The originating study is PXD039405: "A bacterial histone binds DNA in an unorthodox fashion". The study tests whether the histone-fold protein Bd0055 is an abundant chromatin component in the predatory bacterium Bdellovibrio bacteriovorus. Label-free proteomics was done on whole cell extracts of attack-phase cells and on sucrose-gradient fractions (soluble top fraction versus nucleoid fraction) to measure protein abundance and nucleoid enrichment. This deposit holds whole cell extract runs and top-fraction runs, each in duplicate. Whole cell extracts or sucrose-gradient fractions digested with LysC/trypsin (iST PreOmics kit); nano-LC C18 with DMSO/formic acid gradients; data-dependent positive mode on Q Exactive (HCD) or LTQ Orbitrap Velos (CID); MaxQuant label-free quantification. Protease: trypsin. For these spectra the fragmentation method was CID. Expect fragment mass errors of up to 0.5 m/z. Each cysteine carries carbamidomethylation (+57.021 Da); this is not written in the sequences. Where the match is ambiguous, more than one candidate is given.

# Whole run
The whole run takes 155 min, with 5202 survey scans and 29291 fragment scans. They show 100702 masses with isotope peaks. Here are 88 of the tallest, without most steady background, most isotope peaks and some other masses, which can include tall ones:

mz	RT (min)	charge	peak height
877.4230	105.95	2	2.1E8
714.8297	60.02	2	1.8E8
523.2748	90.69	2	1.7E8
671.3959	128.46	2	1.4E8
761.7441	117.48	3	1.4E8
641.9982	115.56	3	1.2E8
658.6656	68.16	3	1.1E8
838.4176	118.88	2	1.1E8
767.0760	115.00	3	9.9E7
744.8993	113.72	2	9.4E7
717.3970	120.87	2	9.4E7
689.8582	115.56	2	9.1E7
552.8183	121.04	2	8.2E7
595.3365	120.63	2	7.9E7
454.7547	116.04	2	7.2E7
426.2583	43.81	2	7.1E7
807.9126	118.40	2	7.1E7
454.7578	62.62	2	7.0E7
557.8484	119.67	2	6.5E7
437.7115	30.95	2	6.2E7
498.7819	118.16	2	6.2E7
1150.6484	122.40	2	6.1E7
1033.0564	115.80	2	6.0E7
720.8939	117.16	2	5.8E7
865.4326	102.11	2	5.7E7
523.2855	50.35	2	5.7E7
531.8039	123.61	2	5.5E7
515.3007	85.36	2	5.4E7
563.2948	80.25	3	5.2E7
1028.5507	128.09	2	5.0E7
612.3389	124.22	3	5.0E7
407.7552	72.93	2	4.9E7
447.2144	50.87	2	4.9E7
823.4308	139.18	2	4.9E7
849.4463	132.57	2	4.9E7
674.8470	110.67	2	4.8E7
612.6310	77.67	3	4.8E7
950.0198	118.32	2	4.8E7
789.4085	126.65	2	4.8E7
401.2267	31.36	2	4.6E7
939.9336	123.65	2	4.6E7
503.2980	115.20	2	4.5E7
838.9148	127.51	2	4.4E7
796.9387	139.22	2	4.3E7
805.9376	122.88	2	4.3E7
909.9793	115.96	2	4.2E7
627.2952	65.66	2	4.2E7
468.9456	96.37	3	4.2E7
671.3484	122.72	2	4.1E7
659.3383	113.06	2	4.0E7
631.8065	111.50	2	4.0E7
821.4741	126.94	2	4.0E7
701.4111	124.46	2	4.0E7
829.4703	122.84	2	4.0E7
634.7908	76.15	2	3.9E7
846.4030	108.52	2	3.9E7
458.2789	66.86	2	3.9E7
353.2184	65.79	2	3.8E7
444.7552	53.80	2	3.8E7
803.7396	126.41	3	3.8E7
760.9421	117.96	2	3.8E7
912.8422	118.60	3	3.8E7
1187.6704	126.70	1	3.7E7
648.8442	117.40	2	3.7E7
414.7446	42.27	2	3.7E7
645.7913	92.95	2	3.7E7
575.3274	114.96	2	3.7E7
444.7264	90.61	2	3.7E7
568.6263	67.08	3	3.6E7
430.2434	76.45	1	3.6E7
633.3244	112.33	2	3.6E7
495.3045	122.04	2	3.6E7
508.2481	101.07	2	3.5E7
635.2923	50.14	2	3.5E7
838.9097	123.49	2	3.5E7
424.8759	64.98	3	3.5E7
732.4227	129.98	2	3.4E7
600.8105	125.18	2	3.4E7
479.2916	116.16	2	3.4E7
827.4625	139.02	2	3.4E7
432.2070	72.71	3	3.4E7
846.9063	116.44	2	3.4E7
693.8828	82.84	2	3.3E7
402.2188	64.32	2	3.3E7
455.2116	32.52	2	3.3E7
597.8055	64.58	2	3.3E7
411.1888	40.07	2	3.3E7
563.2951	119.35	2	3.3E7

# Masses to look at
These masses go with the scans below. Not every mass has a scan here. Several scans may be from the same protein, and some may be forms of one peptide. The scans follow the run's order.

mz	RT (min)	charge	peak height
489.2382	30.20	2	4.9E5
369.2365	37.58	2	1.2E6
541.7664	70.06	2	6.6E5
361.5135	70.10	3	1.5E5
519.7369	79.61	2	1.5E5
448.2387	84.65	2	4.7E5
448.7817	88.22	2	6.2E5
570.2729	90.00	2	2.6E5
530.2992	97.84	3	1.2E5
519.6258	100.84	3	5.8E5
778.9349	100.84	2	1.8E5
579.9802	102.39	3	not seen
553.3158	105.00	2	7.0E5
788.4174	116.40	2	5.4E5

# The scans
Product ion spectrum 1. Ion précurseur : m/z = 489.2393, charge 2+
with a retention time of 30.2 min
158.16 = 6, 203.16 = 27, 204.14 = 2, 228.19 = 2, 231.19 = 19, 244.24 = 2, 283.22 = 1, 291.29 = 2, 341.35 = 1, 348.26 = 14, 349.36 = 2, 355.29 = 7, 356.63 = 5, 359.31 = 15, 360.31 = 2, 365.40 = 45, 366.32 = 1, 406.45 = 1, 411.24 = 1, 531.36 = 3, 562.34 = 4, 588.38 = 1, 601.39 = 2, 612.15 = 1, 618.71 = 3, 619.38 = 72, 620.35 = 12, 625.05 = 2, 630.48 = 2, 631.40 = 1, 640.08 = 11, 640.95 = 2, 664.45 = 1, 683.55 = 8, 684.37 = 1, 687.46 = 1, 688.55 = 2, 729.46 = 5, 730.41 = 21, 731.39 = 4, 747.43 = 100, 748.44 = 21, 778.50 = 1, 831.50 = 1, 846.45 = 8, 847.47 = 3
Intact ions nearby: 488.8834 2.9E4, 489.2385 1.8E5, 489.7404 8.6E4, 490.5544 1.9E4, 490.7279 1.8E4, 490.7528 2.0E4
Assignments:
y3+ +SGK	291.29
y4+ +G	348.26
y6+ +DV	562.34
y7+ +G	619.38
y8+ +Q	747.43
y9+ +V	846.45
b2+ +MV	231.19
b3+ +Q	359.31
b5+ +GD	531.36
b6+ +V	630.48
y8-H2O+	729.46
y8-NH3+	730.41
y8-H2O++	365.40
a2+	203.16
b3+ isotope	360.31
y7+ isotope	620.35
y8-NH3+ isotope	731.39
y8+ isotope	748.44
y9+ isotope	847.47
Sequence: MVQGDVGSGK
Confidence: almost certain, 99%
From: ATP-dependent DNA helicase RecG (recG, Q6MKR1)

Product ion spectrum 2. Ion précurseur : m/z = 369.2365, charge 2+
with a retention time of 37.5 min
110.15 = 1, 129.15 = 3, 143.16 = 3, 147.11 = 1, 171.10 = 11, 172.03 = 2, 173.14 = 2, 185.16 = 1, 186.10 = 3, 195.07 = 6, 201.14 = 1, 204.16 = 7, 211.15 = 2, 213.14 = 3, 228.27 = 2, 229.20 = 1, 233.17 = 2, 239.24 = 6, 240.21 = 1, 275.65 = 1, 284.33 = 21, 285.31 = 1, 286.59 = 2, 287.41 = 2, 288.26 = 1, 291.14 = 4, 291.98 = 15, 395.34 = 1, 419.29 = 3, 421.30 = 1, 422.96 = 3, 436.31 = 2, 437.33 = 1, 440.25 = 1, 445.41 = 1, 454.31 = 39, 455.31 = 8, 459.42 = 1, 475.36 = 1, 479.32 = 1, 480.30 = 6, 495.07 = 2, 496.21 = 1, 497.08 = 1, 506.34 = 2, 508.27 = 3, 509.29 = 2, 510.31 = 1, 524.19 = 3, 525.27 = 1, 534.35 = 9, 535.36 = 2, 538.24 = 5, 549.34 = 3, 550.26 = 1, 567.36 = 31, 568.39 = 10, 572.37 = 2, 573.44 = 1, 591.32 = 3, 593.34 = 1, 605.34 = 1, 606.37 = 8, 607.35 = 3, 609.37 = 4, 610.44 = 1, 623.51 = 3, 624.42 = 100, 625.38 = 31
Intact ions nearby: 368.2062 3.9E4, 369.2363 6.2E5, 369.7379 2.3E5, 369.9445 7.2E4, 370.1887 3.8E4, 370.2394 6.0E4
Assignments:
y2+ +GK	204.16
y4+ +LH	454.31
y5+ +L	567.36
y6+ +G	624.42
b2+ +IG	171.10
b5+ +LLH	534.35
b6+ +G	591.32
y1-H2O+	129.15
y2-H2O+	186.10
y5-H2O+	549.34
y6-H2O+	606.37
a2+	143.16
a5+	506.34
b3+ or y5++	284.33
y4+ isotope	455.31
b5+ isotope	535.36
y5-H2O+ isotope	550.26
y5+ isotope	568.39
y6+ isotope	625.38
Sequence: IGLLHGK
Confidence: almost certain, 99%
From: ATP-dependent DNA helicase RecG (recG, Q6MKR1)

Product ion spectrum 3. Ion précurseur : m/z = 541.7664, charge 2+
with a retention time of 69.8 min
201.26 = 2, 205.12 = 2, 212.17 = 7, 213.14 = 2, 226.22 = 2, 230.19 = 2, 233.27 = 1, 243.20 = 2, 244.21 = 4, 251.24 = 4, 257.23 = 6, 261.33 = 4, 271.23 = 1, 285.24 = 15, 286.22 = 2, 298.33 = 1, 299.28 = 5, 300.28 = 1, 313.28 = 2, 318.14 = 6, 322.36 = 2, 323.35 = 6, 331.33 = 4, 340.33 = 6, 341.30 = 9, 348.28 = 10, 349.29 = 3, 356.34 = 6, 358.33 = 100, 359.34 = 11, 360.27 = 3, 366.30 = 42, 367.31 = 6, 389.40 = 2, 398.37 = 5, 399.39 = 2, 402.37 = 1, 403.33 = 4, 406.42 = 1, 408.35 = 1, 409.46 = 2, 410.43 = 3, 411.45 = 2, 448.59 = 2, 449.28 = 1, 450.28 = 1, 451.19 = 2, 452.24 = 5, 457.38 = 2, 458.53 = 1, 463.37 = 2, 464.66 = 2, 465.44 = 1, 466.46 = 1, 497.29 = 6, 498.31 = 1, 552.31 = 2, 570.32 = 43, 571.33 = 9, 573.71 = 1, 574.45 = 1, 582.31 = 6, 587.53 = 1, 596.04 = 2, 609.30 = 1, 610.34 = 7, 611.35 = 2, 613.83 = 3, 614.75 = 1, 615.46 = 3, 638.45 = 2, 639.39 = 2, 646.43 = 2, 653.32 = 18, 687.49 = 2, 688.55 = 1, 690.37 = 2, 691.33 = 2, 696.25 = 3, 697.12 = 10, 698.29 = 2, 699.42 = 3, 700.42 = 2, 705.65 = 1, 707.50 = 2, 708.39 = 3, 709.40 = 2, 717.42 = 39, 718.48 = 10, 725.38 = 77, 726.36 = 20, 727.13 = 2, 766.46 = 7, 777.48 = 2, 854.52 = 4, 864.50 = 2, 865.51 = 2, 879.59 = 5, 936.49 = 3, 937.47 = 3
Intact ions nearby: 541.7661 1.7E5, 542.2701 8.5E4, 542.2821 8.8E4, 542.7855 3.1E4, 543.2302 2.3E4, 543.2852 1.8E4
Assignments:
y2+ +NK	261.33
y3+ +P	358.33
y5+ +PD	570.32
y6+ +F	717.42
y7+ +H	854.52
b3+ +DIH	366.30
b5+ +FP	610.34
b6+ +D	725.38
b8+ +PN	936.49
y2-H2O+	243.20
y2-NH3+	244.21
y3-H2O+	340.33
y3-NH3+	341.30
y6-H2O+	699.42
b3-H2O+	348.28
a5+	582.31
b3+ isotope	367.31
y5+ isotope	571.33
b5+ isotope	611.35
y6+ isotope	718.48
b6+ isotope	726.36
Sequence: DIHFPDPNK
Confidence: almost certain, 99%
From: ATP-dependent DNA helicase RecG (recG, Q6MKR1)

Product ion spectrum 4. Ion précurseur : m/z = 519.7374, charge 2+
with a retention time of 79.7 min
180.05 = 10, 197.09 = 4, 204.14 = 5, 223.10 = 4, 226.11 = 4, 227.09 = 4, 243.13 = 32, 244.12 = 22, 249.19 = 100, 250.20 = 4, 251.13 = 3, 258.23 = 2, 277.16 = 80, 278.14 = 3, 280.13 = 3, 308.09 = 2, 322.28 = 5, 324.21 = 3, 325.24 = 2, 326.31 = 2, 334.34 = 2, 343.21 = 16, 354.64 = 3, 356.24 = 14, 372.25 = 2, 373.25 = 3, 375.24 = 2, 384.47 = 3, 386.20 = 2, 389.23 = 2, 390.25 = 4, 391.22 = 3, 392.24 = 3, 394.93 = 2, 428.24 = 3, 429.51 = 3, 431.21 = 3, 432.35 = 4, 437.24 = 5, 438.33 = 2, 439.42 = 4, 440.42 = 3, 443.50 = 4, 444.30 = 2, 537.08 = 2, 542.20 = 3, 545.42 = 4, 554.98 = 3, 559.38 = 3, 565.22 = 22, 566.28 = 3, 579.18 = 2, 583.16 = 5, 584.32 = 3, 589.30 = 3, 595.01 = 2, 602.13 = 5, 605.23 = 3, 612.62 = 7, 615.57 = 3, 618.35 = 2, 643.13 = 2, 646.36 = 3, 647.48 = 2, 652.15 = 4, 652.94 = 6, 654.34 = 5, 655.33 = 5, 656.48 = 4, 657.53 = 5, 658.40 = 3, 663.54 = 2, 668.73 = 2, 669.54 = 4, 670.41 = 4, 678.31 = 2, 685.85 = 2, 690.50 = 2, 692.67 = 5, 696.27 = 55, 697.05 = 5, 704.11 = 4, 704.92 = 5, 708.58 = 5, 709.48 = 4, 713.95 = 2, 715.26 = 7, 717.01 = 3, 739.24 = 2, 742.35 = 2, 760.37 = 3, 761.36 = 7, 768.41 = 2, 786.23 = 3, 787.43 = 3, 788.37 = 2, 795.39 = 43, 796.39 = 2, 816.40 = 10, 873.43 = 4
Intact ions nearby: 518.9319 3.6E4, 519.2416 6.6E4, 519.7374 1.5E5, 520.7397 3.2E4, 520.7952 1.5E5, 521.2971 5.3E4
Assignments:
y2+ +FR	322.28
y4+ +DQ	565.22
y5+ +M	696.27
y6+ +V	795.39
b2+ +DQ	244.12
b3+ +V	343.21
b5+ +MD	589.30
y5-H2O+	678.31
b2-H2O+	226.11
y4+ isotope	566.28
y6+ isotope	796.39
Sequence: DQVMDQFR
Confidence: highly likely, 95%
From: ATP-dependent DNA helicase RecG (recG, Q6MKR1)

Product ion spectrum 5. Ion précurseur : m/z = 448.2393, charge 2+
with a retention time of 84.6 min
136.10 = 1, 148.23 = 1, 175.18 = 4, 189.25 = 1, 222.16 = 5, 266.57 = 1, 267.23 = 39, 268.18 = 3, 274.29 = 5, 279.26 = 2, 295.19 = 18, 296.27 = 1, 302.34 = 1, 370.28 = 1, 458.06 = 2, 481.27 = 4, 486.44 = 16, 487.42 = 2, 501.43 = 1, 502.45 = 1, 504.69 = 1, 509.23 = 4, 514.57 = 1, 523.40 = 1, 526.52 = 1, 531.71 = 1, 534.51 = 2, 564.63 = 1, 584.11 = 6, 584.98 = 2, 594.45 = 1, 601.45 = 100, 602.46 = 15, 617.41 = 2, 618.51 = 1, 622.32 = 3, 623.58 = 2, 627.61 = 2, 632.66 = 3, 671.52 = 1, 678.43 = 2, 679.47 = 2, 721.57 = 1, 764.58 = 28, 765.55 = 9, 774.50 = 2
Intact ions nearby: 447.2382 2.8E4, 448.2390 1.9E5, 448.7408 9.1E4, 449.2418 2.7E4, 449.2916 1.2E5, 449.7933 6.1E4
Assignments:
y1+ +R	175.18
y2+ +V	274.29
y4+ +VL	486.44
y5+ +D	601.45
y6+ +Y	764.58
b2+ +MY	295.19
b4+ +DV	509.23
b5+ +L	622.32
a2+	267.23
a4+	481.27
y4+ isotope	487.42
y5+ isotope	602.46
y6+ isotope	765.55
Sequence: MYDVLVR
Confidence: almost certain, 99%
From: ATP-dependent DNA helicase RecG (recG, Q6MKR1)

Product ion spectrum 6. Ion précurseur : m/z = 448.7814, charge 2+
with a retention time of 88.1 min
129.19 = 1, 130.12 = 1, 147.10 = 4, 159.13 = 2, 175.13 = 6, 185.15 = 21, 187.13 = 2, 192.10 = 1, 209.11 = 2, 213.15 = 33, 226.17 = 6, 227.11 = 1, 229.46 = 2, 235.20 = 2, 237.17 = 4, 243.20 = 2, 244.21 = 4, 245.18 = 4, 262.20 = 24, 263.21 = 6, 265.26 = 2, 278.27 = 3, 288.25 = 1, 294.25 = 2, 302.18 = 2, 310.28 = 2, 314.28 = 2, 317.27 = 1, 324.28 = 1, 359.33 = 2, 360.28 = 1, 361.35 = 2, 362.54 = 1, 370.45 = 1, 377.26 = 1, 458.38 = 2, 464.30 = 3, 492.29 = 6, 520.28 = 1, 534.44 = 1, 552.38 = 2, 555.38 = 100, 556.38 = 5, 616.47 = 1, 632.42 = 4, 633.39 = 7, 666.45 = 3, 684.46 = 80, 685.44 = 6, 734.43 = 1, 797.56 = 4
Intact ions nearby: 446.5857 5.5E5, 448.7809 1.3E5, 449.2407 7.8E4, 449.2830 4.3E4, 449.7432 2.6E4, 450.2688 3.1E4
Assignments:
y1+ +R	175.13
y5+	555.38
y5++	278.27
y6+ +E	684.46
y7+ +L	797.56
b2+ +VL	213.15
y6-H2O+	666.45
a2+	185.15
a3+	314.28
y5+ isotope	556.38
y6+ isotope	685.44
Sequence: VLEPLGLR
Confidence: about even, 50%
Other possibilities: VLEPLGIR, about even, 50%
I/L variants: identical fragment masses.
From: ATP-dependent DNA helicase RecG (recG, Q6MKR1)

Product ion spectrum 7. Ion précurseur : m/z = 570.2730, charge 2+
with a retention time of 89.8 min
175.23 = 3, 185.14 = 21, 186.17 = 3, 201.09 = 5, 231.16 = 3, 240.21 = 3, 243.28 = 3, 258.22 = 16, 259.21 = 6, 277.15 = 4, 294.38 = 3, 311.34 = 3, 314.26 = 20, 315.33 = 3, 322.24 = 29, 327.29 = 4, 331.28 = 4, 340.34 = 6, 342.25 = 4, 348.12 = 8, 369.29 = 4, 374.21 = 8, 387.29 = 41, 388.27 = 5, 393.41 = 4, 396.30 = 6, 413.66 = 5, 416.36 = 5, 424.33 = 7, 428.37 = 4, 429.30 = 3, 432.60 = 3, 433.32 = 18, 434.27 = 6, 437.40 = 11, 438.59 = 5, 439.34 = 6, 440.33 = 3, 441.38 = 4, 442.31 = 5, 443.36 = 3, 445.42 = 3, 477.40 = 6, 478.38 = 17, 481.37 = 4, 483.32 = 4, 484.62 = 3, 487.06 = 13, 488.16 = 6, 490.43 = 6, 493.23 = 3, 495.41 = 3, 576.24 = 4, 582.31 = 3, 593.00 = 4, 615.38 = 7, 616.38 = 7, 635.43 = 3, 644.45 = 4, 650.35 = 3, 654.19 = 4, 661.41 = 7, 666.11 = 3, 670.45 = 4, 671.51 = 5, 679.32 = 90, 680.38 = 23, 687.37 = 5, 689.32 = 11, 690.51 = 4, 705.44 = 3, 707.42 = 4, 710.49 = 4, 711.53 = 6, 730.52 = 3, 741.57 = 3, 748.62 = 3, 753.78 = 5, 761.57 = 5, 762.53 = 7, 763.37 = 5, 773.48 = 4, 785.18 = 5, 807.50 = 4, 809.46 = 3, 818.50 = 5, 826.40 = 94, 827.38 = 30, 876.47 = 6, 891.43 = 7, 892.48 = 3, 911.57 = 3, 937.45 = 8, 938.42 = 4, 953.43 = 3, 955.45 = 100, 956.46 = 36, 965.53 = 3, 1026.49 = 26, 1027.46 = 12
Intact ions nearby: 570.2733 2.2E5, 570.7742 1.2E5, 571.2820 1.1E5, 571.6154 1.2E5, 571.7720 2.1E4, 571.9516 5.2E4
Assignments:
y1+ +R	175.23
y2+ +M(ox)	322.24
y5+ +DLE	679.32
y6+ +F	826.40
y7+ +E	955.45
y7++	478.38
y8+ +A	1026.49
b2+ +IA	185.14
b3+ +E	314.26
b5+ +FD	576.24
b6+ +L	689.32
b7+ +E	818.50
b8+ +M(ox)	965.53
a4+ or y3-H2O+	433.32
y5+ isotope	680.38
b6+ isotope	690.51
y6+ isotope	827.38
y7+ isotope	956.46
y8+ isotope	1027.46
Sequence: IAEFDLEM(ox)R
Confidence: almost certain, 99%
From: ATP-dependent DNA helicase RecG (recG, Q6MKR1)

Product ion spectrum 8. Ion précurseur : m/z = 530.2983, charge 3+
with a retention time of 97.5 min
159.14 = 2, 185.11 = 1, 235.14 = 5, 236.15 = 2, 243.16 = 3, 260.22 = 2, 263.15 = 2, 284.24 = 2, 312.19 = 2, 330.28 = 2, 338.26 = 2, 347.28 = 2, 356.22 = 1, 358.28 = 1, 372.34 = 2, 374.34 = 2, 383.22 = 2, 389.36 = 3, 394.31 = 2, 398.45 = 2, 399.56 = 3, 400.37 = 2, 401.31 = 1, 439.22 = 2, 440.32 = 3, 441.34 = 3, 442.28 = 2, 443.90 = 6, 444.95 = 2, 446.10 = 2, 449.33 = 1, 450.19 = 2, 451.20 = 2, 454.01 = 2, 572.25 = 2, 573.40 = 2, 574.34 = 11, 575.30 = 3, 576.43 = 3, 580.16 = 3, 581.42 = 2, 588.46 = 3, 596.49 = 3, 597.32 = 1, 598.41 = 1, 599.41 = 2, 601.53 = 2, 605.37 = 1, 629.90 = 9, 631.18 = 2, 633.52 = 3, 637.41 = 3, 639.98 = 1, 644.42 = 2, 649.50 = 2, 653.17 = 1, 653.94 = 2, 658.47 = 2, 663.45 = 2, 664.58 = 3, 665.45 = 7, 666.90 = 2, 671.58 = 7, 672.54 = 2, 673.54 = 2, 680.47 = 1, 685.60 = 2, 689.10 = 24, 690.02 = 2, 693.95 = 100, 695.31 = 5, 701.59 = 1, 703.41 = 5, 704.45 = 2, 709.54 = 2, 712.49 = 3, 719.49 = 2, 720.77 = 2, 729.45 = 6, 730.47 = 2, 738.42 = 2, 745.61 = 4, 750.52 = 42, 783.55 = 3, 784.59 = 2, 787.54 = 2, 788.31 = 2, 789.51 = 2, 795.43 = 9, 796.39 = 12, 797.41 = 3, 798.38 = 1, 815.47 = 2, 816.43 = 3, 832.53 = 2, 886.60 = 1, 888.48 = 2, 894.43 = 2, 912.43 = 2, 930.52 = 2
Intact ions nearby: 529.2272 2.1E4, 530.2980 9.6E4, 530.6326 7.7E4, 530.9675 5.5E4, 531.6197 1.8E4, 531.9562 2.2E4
Assignments:
b6+	712.49
b12++	629.90
b14++ +AG	693.95
b15++ +I	750.52
Sequence: AELLREHGPAALAGIA
Confidence: more likely than not, 80%
From: ATP-dependent DNA helicase RecG (recG, Q6MKR1), if the peptide is right

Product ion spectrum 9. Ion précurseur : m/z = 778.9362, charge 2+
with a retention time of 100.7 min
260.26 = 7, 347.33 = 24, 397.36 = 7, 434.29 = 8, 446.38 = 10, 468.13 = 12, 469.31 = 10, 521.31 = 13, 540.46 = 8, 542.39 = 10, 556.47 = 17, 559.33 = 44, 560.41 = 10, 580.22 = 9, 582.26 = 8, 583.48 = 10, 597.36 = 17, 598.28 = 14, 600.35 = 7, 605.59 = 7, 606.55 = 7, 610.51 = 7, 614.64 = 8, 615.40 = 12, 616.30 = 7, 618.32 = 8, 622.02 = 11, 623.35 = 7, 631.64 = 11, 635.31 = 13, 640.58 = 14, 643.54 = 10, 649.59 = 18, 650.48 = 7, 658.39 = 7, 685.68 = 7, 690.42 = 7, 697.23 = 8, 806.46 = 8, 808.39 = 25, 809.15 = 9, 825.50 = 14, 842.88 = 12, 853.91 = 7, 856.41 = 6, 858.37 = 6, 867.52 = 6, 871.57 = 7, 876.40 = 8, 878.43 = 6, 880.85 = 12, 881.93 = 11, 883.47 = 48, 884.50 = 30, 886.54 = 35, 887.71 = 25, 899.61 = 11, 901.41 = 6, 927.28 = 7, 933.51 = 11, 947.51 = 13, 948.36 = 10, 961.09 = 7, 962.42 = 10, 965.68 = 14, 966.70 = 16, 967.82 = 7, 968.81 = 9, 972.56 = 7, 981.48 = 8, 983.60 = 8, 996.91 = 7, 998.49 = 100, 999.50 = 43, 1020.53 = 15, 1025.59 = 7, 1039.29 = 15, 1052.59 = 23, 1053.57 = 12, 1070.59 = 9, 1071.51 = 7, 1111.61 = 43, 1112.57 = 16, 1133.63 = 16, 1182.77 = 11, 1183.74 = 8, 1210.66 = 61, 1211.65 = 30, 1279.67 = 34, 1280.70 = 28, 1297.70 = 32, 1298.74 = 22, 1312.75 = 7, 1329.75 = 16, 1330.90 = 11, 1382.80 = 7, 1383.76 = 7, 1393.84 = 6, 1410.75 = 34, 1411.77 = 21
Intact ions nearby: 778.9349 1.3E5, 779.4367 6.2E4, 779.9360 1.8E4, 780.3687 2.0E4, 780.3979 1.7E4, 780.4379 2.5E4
Assignments:
y2+ +IK	260.26
y3+ +S	347.33
y4+ +V	446.38
y5+ +I	559.33
y8+ +PDD	886.54
y11++ +SLR	622.02
y12+ +S	1329.75
b8+	883.47
b9+ +D	998.49
b10+ +I	1111.61
b10++	556.47
b11+ +V	1210.66
b12+ +S	1297.70
b13+ +I	1410.75
y5-NH3+	542.39
y9-NH3+	1025.59
y12-NH3+	1312.75
b9-NH3+	981.48
b12-H2O+	1279.67
b13-NH3+	1393.84
a13+	1382.80
y5+ isotope	560.41
b8+ isotope	884.50
y8+ isotope	887.71
b9+ isotope	999.50
b10+ isotope	1112.57
b11+ isotope	1211.65
b12+ isotope	1298.74
y12+ isotope	1330.90
b13+ isotope	1411.77
Sequence: NISSLRPDDIVSIK
Confidence: almost certain, 99%
From: ATP-dependent DNA helicase RecG (recG, Q6MKR1)

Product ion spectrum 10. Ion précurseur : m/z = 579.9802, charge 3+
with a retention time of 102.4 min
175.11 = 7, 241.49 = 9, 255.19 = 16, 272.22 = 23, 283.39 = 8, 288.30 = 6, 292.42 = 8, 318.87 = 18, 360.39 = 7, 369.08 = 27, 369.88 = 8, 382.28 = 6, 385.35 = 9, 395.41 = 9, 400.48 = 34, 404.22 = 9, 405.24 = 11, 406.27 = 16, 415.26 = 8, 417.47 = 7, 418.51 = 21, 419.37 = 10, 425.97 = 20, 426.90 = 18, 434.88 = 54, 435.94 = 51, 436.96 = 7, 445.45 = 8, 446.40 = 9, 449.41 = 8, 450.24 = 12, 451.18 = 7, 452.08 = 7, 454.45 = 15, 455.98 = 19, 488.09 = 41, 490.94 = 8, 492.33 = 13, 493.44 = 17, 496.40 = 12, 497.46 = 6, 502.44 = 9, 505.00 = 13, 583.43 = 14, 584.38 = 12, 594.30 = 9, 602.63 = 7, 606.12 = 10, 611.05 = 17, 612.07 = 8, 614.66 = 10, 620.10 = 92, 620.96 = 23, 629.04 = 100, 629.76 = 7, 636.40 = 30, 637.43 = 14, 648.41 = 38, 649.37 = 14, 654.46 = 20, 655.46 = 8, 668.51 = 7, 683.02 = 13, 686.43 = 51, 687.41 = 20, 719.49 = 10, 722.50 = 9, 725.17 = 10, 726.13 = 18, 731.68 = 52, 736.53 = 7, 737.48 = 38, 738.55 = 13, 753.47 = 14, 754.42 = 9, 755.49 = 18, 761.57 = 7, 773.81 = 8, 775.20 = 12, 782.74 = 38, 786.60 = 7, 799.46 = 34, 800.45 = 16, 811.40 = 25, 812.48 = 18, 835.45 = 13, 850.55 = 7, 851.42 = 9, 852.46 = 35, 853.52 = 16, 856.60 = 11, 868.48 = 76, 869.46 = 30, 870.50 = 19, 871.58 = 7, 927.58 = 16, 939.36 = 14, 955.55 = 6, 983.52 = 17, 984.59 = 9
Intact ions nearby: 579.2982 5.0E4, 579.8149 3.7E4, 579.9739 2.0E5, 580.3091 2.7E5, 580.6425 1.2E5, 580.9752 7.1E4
Assignments:
y1+ +R	175.11
y2+ +P	272.22
y3+ +I	385.35
y5+ +TP	583.43
y6+ +A	654.46
y7+ +T	755.49
b7+	753.47
b8+ +V	852.46
b9+ +M	983.52
b9++	492.33
b12++ +TAT	629.04
b15++ +PIP	782.74
y2-NH3+	255.19
b7-NH3+	736.53
b13-H2O++	668.51
y9++ or b5+	493.44
y6+ isotope	655.46
b8+ isotope	853.52
b9+ isotope	984.59
Sequence: GNSPHFLVMTATPIPR
Confidence: highly likely, 90%
From: ATP-dependent DNA helicase RecG (recG, Q6MKR1)

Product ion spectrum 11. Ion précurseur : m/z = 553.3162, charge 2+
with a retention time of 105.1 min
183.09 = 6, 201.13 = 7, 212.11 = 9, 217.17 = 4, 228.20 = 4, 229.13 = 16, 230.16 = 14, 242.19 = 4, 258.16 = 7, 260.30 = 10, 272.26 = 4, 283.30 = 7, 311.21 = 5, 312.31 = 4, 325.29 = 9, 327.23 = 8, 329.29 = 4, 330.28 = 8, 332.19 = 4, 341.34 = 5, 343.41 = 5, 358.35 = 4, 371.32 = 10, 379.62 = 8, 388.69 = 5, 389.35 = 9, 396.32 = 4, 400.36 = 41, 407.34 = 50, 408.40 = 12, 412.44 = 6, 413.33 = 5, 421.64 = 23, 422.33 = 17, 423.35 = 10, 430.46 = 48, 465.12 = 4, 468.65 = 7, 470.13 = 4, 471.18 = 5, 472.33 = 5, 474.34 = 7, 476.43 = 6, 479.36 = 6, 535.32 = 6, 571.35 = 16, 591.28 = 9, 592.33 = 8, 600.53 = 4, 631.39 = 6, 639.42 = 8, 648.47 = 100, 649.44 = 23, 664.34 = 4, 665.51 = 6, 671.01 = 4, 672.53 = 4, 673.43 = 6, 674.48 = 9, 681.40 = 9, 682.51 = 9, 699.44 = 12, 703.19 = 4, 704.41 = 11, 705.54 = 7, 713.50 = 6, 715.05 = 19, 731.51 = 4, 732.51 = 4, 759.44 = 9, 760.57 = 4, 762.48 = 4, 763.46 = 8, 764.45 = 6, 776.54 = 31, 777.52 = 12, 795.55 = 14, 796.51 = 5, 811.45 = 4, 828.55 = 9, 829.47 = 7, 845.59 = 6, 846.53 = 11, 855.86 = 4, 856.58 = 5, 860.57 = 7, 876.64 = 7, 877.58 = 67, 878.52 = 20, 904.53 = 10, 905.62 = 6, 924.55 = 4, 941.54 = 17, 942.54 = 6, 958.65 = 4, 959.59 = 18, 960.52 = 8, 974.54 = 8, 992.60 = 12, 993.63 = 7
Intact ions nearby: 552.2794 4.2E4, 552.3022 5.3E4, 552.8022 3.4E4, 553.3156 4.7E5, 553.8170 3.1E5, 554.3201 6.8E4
Assignments:
y2+ +LK	260.30
y3+ +F	407.34
y4+ +Q	535.32
y5+ +I	648.47
y6+ +Q	776.54
y7+ +T	877.58
y8+ +D	992.60
b2+ +LD	229.13
b3+ +T	330.28
b5+ +QI	571.35
b6+ +Q	699.44
b7+ +F	846.53
b8+ +L	959.59
y3-H2O+	389.35
y5-NH3+	631.39
y7-NH3+	860.57
y7-H2O++	430.46
y8-H2O+	974.54
b6-H2O+	681.40
b7-H2O+	828.55
b8-H2O+	941.54
a2+	201.13
y3+ isotope	408.40
y5+ isotope	649.44
y6+ isotope	777.52
y7+ isotope	878.52
b8+ isotope	960.52
y8+ isotope	993.63
Sequence: LDTQIQFLK
Confidence: almost certain, 99%
From: ATP-dependent DNA helicase RecG (recG, Q6MKR1)

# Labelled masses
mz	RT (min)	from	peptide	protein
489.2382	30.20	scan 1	MVQGDVGSGK	recG
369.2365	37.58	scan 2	IGLLHGK	recG
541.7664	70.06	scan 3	DIHFPDPNK	recG
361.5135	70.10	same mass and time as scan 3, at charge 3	DIHFPDPNK	recG
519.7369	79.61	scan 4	DQVMDQFR	recG
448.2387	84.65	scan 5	MYDVLVR	recG
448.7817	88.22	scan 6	VLEPLGLR (I or L uncertain)	recG
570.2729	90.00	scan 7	IAEFDLEM(ox)R	recG
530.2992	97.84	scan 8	AELLREHGPAALAGIA (uncertain)	recG, if the peptide is right
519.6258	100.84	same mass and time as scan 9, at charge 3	NISSLRPDDIVSIK	recG
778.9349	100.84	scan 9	NISSLRPDDIVSIK	recG
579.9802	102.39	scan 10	GNSPHFLVMTATPIPR	recG
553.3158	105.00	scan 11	LDTQIQFLK	recG
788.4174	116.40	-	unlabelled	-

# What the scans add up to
- Scans 1, 2, 3, 4, 5, 6, 7, 9, 10 and 11: 10 peptides of ATP-dependent DNA helicase RecG (recG, Q6MKR1). These scans cover residues 11-19, 56-69, 87-93, 207-215, 299-308, 346-353, 420-435, 521-527, 534-541 and 623-631 of its 701 residues. Scan 8 may belong here too.